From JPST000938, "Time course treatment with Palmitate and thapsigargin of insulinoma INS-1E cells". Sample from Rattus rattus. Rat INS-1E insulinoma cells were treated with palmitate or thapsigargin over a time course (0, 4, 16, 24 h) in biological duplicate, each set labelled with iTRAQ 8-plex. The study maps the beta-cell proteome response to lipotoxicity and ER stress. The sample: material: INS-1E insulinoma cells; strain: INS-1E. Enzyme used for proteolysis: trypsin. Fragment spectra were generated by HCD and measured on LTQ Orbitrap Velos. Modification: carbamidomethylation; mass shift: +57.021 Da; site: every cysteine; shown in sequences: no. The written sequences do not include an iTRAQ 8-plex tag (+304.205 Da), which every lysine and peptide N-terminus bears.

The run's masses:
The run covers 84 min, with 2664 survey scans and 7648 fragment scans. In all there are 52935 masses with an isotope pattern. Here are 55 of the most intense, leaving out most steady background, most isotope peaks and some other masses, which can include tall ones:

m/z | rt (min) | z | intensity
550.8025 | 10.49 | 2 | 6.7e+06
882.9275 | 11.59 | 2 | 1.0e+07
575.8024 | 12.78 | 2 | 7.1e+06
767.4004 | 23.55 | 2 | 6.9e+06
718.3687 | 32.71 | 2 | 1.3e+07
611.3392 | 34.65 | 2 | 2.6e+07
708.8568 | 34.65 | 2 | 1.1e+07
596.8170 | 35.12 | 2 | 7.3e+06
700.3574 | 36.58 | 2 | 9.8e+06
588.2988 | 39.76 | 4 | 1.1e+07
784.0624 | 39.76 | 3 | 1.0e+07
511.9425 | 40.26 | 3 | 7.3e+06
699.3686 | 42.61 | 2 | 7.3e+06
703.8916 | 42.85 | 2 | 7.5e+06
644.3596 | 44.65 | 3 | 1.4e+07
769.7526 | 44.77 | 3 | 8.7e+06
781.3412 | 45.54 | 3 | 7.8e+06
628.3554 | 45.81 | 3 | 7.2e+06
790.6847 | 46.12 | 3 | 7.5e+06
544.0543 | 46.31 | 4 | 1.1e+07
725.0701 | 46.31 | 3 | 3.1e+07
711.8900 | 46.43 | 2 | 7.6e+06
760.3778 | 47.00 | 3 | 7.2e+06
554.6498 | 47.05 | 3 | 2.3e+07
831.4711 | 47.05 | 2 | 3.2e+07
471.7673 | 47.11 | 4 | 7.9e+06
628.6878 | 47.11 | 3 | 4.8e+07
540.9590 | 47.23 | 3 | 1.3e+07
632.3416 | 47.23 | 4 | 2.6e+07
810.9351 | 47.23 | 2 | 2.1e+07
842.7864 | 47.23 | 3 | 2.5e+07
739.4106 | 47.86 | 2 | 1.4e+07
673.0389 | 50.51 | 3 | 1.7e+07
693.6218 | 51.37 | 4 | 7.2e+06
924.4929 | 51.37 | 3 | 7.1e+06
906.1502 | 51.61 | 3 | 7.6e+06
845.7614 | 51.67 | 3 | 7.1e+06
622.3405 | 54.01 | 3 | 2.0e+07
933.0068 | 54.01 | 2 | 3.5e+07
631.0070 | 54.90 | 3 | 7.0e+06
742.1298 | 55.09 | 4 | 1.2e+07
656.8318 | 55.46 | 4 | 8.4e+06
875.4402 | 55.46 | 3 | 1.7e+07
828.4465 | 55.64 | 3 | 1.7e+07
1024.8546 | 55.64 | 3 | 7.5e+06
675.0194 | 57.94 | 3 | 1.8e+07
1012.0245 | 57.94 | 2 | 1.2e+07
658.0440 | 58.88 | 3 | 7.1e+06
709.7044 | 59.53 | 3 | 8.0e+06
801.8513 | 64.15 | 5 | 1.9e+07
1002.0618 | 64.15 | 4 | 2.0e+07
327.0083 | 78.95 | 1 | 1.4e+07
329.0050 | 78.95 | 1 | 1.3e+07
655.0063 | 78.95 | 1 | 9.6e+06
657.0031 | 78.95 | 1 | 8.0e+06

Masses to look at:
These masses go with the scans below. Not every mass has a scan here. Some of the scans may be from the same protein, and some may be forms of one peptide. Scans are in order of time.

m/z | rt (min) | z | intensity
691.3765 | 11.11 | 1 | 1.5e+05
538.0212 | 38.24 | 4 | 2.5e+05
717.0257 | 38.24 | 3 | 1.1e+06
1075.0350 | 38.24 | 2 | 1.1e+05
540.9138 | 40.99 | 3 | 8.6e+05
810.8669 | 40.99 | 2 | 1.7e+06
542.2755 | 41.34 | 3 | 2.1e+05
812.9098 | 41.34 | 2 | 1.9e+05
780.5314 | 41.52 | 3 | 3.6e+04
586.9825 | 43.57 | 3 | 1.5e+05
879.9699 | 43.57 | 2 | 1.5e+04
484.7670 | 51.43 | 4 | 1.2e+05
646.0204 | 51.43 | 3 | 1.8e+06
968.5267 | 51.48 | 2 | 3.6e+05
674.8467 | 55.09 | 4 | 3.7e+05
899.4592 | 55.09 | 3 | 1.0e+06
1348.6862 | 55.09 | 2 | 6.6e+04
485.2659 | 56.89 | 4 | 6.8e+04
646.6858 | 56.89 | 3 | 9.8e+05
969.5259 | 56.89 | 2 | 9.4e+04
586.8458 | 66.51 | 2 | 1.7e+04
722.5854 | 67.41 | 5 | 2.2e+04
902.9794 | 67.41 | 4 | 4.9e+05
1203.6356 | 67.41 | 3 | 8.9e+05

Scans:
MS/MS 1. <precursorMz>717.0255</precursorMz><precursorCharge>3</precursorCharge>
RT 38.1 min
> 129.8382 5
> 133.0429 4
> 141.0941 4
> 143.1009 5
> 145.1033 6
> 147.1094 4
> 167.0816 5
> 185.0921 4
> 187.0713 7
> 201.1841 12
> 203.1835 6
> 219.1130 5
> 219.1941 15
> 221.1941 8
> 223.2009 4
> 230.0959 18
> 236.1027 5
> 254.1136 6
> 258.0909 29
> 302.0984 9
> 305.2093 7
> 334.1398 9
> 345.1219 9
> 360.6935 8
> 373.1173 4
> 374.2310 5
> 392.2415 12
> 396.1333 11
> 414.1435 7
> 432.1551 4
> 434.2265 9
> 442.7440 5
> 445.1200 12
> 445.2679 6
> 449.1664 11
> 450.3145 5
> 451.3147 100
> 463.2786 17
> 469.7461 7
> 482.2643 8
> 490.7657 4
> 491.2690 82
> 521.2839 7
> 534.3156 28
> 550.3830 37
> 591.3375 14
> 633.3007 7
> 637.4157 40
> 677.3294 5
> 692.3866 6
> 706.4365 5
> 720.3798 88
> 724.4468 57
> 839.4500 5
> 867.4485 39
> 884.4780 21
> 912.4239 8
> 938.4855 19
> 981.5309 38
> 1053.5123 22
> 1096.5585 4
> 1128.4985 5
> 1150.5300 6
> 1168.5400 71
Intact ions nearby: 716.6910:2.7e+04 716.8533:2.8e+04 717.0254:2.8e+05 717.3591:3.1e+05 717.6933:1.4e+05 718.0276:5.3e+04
Candidate: SAAGEFADDPCSSVK, probability 99%
Assigned peaks: Imm-C(cam) = 133.0429; int(GE) = 187.0713; int(FA) = 219.1130; int(PC-CO) = 230.0959; int(PC) = 258.0909; int(ADD) = 302.0984; tag ion = 305.2093; int(GEF) = 334.1398; int(PCS) = 345.1219; int(DPC) = 373.1173; b1 = 392.2415; int(PCSS) = 432.1551; y5-NH3 2+ = 434.2265; y5 2+ = 442.7440; b2-H2O = 445.2679; int(FADD) = 449.1664; y1 = 451.3147; b2 = 463.2786; y6-H2O 2+ = 482.2643; y6 2+ = 491.2690; b3 = 534.3156; y2 = 550.3830; b4 = 591.3375; y9-NH3 2+ = 633.3007; y3 = 637.4157; a5 = 692.3866; y4-H2O = 706.4365; b5 = 720.3798; y4 = 724.4468; a6 = 839.4500; b6 = 867.4485; y5 = 884.4780; b7 = 938.4855; y6 = 981.5309; b8 = 1053.5123; y7 = 1096.5585; b9-H2O = 1150.5300; b9 = 1168.5400

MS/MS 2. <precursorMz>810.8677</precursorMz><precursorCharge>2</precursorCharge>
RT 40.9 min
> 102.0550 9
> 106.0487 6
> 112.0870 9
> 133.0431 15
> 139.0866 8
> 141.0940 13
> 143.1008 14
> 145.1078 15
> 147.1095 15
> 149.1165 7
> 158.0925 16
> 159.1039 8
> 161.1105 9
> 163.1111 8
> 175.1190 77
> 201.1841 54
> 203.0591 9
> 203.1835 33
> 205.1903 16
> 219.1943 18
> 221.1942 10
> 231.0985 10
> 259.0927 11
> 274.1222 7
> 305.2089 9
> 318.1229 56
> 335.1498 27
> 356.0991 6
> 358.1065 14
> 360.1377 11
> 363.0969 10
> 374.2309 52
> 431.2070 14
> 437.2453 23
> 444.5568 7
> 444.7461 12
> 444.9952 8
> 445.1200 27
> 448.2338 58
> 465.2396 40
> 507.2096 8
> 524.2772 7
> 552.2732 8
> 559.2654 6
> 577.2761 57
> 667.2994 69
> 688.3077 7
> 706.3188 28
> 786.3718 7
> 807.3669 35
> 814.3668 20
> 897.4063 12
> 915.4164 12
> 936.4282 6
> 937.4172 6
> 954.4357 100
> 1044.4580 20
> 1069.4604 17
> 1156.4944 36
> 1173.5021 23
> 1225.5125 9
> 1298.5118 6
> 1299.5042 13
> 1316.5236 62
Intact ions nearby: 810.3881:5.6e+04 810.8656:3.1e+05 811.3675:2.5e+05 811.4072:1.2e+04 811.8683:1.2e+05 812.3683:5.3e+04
Candidate: CSDFTEEICR, probability 99%
Assigned peaks: Imm-E = 102.0550; Imm-R-NH3 = 112.0870; Imm-C(cam) = 133.0431; y1-NH3 = 158.0925; y1 = 175.1190; int(TE) = 231.0985; int(EE) = 259.0927; int(IC) = 274.1222; tag ion = 305.2089; y2-NH3 = 318.1229; y2 = 335.1498; int(TEE) = 360.1377; y3-NH3 = 431.2070; a1 = 437.2453; y3 = 448.2338; b1 = 465.2396; int(FTEE) = 507.2096; a2 = 524.2772; b2 = 552.2732; y4-H2O = 559.2654; y4 = 577.2761; b3 = 667.2994; y5-H2O = 688.3077; y5 = 706.3188; a4 = 786.3718; y6 = 807.3669; b4 = 814.3668; b5-H2O = 897.4063; b5 = 915.4164; y7-H2O = 936.4282; y7-H2O isotope = 937.4172; y7 = 954.4357; b6 = 1044.4580; y8 = 1069.4604; y9 = 1156.4944; b7 = 1173.5021

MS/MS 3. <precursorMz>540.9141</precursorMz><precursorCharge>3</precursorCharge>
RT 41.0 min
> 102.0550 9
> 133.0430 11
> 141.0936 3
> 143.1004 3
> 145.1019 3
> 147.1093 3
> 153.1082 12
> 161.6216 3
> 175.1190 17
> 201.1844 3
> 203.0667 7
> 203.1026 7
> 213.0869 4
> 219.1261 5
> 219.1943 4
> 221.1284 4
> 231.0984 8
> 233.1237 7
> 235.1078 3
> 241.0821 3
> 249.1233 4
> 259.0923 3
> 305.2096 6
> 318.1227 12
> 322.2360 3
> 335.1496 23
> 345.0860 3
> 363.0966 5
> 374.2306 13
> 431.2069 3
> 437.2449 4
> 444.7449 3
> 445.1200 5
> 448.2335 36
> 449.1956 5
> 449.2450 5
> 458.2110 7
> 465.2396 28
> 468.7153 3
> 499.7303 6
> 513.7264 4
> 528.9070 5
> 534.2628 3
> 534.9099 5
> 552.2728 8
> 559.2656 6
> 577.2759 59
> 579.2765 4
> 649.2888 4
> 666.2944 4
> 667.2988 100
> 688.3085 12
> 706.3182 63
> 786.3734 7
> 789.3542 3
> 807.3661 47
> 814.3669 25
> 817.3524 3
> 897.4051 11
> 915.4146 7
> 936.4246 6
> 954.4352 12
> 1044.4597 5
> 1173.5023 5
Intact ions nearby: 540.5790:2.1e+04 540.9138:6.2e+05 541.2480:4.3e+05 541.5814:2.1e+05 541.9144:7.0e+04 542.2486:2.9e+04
The same neutral mass as scan 2, in a different charge state and at about the same time. The peaks in common include that scan's b7, y1, y2, y3, y4, y5, y6 and y7.
Candidate: CSDFTEEICR, probability 99%
Assigned peaks: Imm-E = 102.0550; Imm-C(cam) = 133.0430; y1 = 175.1190; int(SD) = 203.0667; int(TE-CO) = 203.1026; int(TE-H2O) = 213.0869; int(FT-CO) = 221.1284; int(TE) = 231.0984; int(EE-H2O) = 241.0821; int(FT) = 249.1233; int(EE) = 259.0923; tag ion = 305.2096; y2-NH3 = 318.1227; y2 = 335.1496; y3-NH3 = 431.2069; a1 = 437.2449; y3 = 448.2335; y3 isotope = 449.2450; b1 = 465.2396; y7-H2O 2+ = 468.7153; b2-H2O = 534.2628; prec-H2O 3+ = 534.9099; b2 = 552.2728; y4-H2O = 559.2656; y4 = 577.2759; b3-H2O = 649.2888; b3 = 667.2988; y5-H2O = 688.3085; y5 = 706.3182; a4 = 786.3734; y6-H2O = 789.3542; y6 = 807.3661; b4 = 814.3669; b5-H2O = 897.4051; b5 = 915.4146; y7-H2O = 936.4246; y7 = 954.4352; b6 = 1044.4597; b7 = 1173.5023

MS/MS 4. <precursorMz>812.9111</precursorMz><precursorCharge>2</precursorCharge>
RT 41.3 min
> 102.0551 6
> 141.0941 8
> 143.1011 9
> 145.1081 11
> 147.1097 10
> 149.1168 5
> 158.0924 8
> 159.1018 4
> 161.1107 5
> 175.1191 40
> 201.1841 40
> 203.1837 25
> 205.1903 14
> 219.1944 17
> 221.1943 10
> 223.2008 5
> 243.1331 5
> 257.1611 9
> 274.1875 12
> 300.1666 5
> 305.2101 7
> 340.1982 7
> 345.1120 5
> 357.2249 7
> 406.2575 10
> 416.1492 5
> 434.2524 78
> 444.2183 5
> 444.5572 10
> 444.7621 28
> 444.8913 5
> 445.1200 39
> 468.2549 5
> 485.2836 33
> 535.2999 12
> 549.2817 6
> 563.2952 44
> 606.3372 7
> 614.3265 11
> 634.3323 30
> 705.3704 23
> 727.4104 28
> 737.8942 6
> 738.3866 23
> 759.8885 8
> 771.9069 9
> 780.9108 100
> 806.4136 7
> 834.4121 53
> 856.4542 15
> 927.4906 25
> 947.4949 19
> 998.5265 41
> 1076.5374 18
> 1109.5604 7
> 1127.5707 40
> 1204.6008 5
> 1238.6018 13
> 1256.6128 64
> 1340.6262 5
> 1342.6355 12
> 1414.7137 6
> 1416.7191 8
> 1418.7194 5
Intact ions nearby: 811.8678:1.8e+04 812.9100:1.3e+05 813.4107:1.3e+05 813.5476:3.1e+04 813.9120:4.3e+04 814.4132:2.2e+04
Candidate: EEAAEIEQM(ox)VR, probability 99%
Assigned peaks: Imm-E = 102.0551; y1-NH3 = 158.0924; y1 = 175.1191; y2-NH3 = 257.1611; y2 = 274.1875; tag ion = 305.2101; y3-CH4SO = 357.2249; a1 = 406.2575; b1 = 434.2524; y4-CH4SO = 485.2836; a2 = 535.2999; y4 = 549.2817; b2 = 563.2952; a3 = 606.3372; y5-CH4SO = 614.3265; b3 = 634.3323; b4 = 705.3704; y6-CH4SO = 727.4104; prec-CH4SO 2+ = 780.9108; a5 = 806.4136; b5 = 834.4121; y7-CH4SO = 856.4542; y8-CH4SO = 927.4906; b6 = 947.4949; y9-CH4SO = 998.5265; b7 = 1076.5374; y10-CH4SO = 1127.5707; b8 = 1204.6008

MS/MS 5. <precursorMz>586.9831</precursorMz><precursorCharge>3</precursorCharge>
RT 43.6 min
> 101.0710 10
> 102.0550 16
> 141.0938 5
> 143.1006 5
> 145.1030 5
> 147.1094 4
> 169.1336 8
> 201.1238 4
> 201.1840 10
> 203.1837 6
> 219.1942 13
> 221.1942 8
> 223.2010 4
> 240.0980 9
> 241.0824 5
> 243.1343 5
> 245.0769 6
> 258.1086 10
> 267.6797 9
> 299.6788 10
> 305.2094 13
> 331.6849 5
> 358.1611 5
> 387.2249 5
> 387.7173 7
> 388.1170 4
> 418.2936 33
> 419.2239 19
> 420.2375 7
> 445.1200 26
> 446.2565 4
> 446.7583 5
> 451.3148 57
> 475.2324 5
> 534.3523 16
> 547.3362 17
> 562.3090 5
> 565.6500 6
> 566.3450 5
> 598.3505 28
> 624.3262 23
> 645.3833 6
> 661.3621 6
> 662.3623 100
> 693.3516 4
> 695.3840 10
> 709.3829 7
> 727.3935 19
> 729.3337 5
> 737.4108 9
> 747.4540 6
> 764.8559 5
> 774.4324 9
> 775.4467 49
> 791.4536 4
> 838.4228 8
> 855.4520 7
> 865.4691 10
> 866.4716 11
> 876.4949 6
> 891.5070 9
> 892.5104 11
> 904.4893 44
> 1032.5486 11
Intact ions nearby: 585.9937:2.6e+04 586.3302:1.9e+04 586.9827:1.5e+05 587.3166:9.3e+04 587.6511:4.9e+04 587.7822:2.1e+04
Candidate: IEDLEQEM(ox)K, probability 99%
Assigned peaks: Imm-Q = 101.0710; Imm-E = 102.0550; int(EQ-H2O) = 240.0980; int(LE) = 243.1343; int(ED) = 245.0769; int(EQ) = 258.1086; y2-CH4SO 2+ = 267.6797; y2 2+ = 299.6788; tag ion = 305.2094; int(EDL) = 358.1611; b1 = 418.2936; y4-H2O 2+ = 419.2239; y1 = 451.3148; y2-CH4SO = 534.3523; b2 = 547.3362; prec-CH4SO 3+ = 565.6500; y2 = 598.3505; b3 = 662.3623; y3-H2O = 709.3829; y3 = 727.3935; a4 = 747.4540; b4 = 775.4467; y4-CH4SO = 791.4536; y4-NH3 = 838.4228; y4 = 855.4520; a5 = 876.4949; b5 = 904.4893; b6 = 1032.5486

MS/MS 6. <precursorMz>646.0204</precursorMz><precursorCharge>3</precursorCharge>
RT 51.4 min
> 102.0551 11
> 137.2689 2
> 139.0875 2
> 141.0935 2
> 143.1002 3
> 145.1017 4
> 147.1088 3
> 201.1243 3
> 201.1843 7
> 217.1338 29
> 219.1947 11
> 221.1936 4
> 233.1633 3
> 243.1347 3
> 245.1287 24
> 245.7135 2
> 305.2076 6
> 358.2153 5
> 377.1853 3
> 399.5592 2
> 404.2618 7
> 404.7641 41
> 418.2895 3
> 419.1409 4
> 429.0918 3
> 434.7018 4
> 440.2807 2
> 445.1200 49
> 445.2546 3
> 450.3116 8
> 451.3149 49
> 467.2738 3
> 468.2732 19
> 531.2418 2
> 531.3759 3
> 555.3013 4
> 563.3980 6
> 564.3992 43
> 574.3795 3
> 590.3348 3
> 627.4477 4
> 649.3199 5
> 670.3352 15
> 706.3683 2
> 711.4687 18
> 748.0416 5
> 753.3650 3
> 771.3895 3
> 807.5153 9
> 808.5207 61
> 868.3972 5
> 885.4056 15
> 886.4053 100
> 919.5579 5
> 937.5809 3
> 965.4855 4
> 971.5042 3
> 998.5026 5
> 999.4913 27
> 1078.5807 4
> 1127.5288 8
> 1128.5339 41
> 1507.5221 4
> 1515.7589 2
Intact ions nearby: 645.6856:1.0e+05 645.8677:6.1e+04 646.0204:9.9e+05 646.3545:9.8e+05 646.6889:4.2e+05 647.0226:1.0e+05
Candidate: YSDTDIEPFLK, probability 99%
Assigned peaks: Imm-E = 102.0551; int(PF-CO) = 217.1338; int(IE) = 243.1347; int(PF) = 245.1287; tag ion = 305.2076; int(PFL) = 358.2153; y4 2+ = 404.7641; int(SDTD) = 419.1409; a1 = 440.2807; y1 = 451.3149; b1 = 468.2732; b2 = 555.3013; y2 = 564.3992; b3 = 670.3352; y3 = 711.4687; b4-H2O = 753.3650; b4 = 771.3895; y4 = 808.5207; b5-H2O = 868.3972; b5 = 886.4053; y5-H2O = 919.5579; a6 = 971.5042; b6 = 999.4913; b7 = 1128.5339

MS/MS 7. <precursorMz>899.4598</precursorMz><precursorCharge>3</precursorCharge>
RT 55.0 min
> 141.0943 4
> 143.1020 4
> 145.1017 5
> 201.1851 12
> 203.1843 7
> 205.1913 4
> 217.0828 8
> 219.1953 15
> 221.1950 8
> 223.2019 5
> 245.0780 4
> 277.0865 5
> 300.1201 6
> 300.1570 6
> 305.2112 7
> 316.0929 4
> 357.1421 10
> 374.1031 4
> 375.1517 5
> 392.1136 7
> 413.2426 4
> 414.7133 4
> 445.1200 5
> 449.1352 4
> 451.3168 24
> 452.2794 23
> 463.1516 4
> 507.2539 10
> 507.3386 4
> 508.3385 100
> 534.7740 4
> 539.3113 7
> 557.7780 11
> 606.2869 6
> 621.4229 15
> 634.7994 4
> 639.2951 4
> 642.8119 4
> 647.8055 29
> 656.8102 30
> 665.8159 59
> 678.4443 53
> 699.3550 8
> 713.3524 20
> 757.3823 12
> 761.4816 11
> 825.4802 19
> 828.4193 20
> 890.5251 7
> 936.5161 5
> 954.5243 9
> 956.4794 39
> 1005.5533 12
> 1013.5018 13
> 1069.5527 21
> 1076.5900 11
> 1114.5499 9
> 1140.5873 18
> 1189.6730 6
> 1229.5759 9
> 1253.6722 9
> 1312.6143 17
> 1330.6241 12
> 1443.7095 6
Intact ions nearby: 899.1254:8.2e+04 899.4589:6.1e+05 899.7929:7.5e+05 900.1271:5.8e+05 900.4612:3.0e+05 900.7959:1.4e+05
Candidate: FSW(diox)AQGTDTILADEM(ox)GLGK, probability 90%
Assigned peaks: int(TD) = 217.0828; int(DE) = 245.0780; int(EM(ox)) = 277.0865; int(LAD) = 300.1570; tag ion = 305.2112; int(DEM(ox)-H2O) = 374.1031; int(GTDT) = 375.1517; int(DEM(ox)) = 392.1136; y5 2+ = 413.2426; int(DEM(ox)G) = 449.1352; y1 = 451.3168; b1 = 452.2794; int(ADEM(ox)) = 463.1516; y2 = 508.3385; b2 = 539.3113; y3 = 621.4229; y4 = 678.4443; b3 = 757.3823; y5-CH4SO = 761.4816; y5 = 825.4802; b4 = 828.4193; y6-CH4SO = 890.5251; y6-H2O = 936.5161; y6 = 954.5243; b5 = 956.4794; y7-CH4SO = 1005.5533; b6 = 1013.5018; y7 = 1069.5527; y8-CH4SO = 1076.5900; b7 = 1114.5499; y8 = 1140.5873; y9-CH4SO = 1189.6730; b8 = 1229.5759; y9 = 1253.6722; b9-H2O = 1312.6143; b9 = 1330.6241; b10 = 1443.7095

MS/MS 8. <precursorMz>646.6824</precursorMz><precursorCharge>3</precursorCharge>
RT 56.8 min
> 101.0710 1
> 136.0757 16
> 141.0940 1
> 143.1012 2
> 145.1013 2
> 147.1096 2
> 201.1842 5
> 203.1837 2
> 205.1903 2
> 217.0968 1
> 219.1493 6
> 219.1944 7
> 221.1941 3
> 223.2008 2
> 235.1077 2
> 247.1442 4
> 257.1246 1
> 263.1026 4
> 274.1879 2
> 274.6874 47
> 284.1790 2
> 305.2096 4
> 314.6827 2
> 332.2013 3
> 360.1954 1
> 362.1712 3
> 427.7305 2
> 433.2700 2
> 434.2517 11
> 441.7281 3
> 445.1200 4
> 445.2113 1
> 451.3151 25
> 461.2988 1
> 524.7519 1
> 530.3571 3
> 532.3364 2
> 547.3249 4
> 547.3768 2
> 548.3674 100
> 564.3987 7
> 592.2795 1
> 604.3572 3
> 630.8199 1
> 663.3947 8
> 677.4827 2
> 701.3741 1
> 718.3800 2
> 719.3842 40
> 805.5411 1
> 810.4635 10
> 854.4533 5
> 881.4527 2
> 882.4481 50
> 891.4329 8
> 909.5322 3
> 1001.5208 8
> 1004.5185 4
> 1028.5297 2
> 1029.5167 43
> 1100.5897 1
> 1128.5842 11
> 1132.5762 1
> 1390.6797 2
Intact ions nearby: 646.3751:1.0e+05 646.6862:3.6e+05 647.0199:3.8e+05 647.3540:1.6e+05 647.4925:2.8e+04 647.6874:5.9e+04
Candidate: ELGDYFVFDPK, probability 90%
Assigned peaks: Imm-Y = 136.0757; int(FV-CO) = 219.1493; int(FD-CO) = 235.1077; int(FV) = 247.1442; int(FD) = 263.1026; y2 2+ = 274.6874; tag ion = 305.2096; y3 2+ = 332.2013; int(VFD) = 362.1712; b1 = 434.2517; y1 = 451.3151; y2-H2O = 530.3571; y2 = 548.3674; b3 = 604.3572; y3 = 663.3947; b4-H2O = 701.3741; b4 = 719.3842; y4 = 810.4635; a5 = 854.4533; b5 = 882.4481; y5 = 909.5322; a6 = 1001.5208; b6 = 1029.5167; a7 = 1100.5897; b7 = 1128.5842; b9 = 1390.6797
Probable second peptide in the scan: QVEDDIQQLLK (3+), giving b2 = 532.3364; y2 = 564.3987; y3 = 677.4827; y4 = 805.5411; b5 = 891.4329; b6 = 1004.5185; b7 = 1132.5762

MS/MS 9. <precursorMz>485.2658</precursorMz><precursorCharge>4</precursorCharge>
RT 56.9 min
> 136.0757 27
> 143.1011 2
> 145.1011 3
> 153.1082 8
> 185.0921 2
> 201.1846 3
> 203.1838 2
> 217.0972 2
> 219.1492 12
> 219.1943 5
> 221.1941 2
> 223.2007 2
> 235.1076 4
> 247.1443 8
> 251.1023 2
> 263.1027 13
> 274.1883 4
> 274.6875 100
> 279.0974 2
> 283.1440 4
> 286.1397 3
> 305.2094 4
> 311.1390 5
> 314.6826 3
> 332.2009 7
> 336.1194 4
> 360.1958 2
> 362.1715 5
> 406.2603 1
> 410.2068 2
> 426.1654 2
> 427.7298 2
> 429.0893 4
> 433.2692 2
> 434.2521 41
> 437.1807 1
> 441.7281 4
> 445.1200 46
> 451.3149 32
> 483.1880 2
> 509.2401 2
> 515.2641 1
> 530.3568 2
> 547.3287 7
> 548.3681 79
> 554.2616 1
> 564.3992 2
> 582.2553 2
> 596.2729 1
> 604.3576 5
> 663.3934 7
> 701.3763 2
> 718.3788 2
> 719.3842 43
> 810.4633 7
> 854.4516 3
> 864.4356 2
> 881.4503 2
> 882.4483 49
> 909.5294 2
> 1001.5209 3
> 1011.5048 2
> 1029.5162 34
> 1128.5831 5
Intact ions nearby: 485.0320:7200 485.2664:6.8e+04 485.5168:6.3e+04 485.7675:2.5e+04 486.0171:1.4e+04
The same neutral mass as scan 8, in a different charge state and at about the same time. Shared peaks include scan 8's b7, y1, y2, y2 2+, y3, y3 2+, y4 and y5.
Candidate: ELGDYFVFDPK, probability 99%
Assigned peaks: Imm-Y = 136.0757; int(FV-CO) = 219.1492; int(FD-CO) = 235.1076; int(FV) = 247.1443; int(DY-CO) = 251.1023; int(FD) = 263.1027; y2 2+ = 274.6875; int(DY) = 279.0974; int(YF-CO) = 283.1440; int(LGD) = 286.1397; tag ion = 305.2094; int(YF) = 311.1390; y3 2+ = 332.2009; int(GDY) = 336.1194; int(VFD) = 362.1715; a1 = 406.2603; int(YFV) = 410.2068; int(DYF) = 426.1654; b1 = 434.2521; y1 = 451.3149; int(GDYF) = 483.1880; int(FVFD) = 509.2401; y2-H2O = 530.3568; y2 = 548.3681; b3 = 604.3576; y3 = 663.3934; b4-H2O = 701.3763; b4 = 719.3842; y4 = 810.4633; a5 = 854.4516; b5-H2O = 864.4356; b5 = 882.4483; y5 = 909.5294; a6 = 1001.5209; b6-H2O = 1011.5048; b6 = 1029.5162; b7 = 1128.5831

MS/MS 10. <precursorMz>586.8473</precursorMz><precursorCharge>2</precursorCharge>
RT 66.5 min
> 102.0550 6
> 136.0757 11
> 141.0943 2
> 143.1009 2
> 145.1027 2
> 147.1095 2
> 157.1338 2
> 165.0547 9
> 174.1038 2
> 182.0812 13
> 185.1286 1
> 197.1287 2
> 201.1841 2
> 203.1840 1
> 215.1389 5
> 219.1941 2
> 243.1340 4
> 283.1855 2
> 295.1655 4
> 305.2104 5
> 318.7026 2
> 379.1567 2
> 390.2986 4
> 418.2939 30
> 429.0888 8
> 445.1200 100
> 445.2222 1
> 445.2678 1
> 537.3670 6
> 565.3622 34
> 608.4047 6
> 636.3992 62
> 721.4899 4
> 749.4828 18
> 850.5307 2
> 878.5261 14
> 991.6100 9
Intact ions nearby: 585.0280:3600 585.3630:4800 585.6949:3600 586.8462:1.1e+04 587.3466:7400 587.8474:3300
Candidate: LFAIEIY, probability 99%
Assigned peaks: Imm-E = 102.0550; Imm-Y = 136.0757; int(AI-CO) = 157.1338; y1 = 182.0812; int(AI) = 185.1286; int(IE-CO) = 215.1389; int(IE) = 243.1340; y2 = 295.1655; tag ion = 305.2104; a1 = 390.2986; b1 = 418.2939; a2 = 537.3670; b2 = 565.3622; a3 = 608.4047; b3 = 636.3992; a4 = 721.4899; b4 = 749.4828; a5 = 850.5307; b5 = 878.5261; b6 = 991.6100

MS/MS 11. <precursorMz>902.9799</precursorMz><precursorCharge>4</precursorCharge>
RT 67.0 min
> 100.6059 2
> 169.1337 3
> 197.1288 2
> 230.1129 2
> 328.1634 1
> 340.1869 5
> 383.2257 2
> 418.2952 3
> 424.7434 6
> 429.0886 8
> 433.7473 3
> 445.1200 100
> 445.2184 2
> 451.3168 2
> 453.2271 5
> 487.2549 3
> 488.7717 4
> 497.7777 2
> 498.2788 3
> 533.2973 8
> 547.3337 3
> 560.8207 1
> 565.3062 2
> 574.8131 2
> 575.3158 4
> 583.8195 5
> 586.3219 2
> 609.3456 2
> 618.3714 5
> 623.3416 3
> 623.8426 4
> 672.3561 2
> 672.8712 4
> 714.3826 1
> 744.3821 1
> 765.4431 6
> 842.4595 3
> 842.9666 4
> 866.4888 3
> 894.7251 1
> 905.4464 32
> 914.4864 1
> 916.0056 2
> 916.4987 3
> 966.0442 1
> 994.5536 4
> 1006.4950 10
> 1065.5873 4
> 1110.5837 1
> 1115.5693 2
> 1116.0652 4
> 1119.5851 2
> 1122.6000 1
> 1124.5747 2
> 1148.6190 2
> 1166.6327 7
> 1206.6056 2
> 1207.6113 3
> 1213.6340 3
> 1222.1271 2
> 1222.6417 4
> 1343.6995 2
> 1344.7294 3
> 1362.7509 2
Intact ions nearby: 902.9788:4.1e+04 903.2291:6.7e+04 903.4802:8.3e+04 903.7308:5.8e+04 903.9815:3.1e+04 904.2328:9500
Candidate: LEAFTQATPVPLEFVQQAQSLTPQDYNLR, probability 99%
Assigned peaks: int(QQA) = 328.1634; int(PLE) = 340.1869; b1 = 418.2952; y7 2+ = 453.2271; int(PLEF) = 487.2549; b2 = 547.3337; y4 = 565.3062; int(PLEFV) = 586.3219; b3 = 618.3714; int(PLEFVQ) = 714.3826; b4 = 765.4431; b5 = 866.4888; y7 = 905.4464; b6 = 994.5536; y8 = 1006.4950; b7 = 1065.5873; y19-NH3 2+ = 1115.5693; y19-NH3 2+ isotope = 1116.0652; y9 = 1119.5851; b8-H2O = 1148.6190; b8 = 1166.6327; y10 = 1206.6056; y10 isotope = 1207.6113; y21-NH3 2+ = 1213.6340; y21 2+ = 1222.1271; y21 2+ isotope = 1222.6417; b10-H2O = 1344.7294; b10 = 1362.7509

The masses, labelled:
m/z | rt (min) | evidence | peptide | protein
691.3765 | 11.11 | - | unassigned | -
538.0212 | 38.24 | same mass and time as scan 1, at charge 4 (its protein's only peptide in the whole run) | SAAGEFADDPCSSVK | Ctnna1 (rests on one peptide)
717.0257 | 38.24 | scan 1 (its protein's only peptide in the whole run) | SAAGEFADDPCSSVK | Ctnna1 (rests on one peptide)
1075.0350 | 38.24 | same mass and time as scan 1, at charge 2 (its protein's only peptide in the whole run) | SAAGEFADDPCSSVK | Ctnna1 (rests on one peptide)
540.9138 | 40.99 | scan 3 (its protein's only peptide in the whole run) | CSDFTEEICR | Idh3a (rests on one peptide)
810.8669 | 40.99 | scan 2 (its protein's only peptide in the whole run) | CSDFTEEICR | Idh3a (rests on one peptide)
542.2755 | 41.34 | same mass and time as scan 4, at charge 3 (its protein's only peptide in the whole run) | EEAAEIEQM(ox)VR | Poll (rests on one peptide)
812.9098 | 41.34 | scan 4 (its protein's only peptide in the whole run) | EEAAEIEQM(ox)VR | Poll (rests on one peptide)
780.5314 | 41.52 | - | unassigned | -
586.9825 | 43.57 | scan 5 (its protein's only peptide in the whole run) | IEDLEQEM(ox)K | Gcc2 (rests on one peptide)
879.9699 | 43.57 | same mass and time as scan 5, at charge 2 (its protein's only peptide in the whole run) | IEDLEQEM(ox)K | Gcc2 (rests on one peptide)
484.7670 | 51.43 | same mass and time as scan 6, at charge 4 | YSDTDIEPFLK | Ckap5
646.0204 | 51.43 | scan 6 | YSDTDIEPFLK | Ckap5
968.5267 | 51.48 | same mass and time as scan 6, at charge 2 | YSDTDIEPFLK | Ckap5
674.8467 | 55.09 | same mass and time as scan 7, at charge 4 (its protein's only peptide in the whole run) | FSW(diox)AQGTDTILADEM(ox)GLGK | Chd4 (rests on one peptide)
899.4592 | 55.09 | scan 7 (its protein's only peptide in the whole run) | FSW(diox)AQGTDTILADEM(ox)GLGK | Chd4 (rests on one peptide)
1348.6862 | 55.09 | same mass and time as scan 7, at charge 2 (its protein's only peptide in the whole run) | FSW(diox)AQGTDTILADEM(ox)GLGK | Chd4 (rests on one peptide)
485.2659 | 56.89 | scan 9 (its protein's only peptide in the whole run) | ELGDYFVFDPK | Diaph1 (rests on one peptide)
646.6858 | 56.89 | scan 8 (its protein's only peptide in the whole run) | ELGDYFVFDPK | Diaph1 (rests on one peptide)
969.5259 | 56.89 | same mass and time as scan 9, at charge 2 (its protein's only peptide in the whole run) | ELGDYFVFDPK | Diaph1 (rests on one peptide)
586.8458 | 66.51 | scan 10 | LFAIEIY | Ckap5
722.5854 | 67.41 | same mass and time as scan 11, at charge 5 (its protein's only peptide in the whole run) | LEAFTQATPVPLEFVQQAQSLTPQDYNLR | Prrc1 (rests on one peptide)
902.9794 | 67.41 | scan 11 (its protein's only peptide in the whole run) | LEAFTQATPVPLEFVQQAQSLTPQDYNLR | Prrc1 (rests on one peptide)
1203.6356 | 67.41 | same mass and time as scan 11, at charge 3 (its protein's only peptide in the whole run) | LEAFTQATPVPLEFVQQAQSLTPQDYNLR | Prrc1 (rests on one peptide)

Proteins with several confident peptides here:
- Scans 6 and 10: 2 peptides of Cytoskeleton-associated protein 5 (Ckap5, A0A8I6ALB1, Rattus norvegicus). These scans cover residues 186-192 and 1868-1878 of its 2040 residues.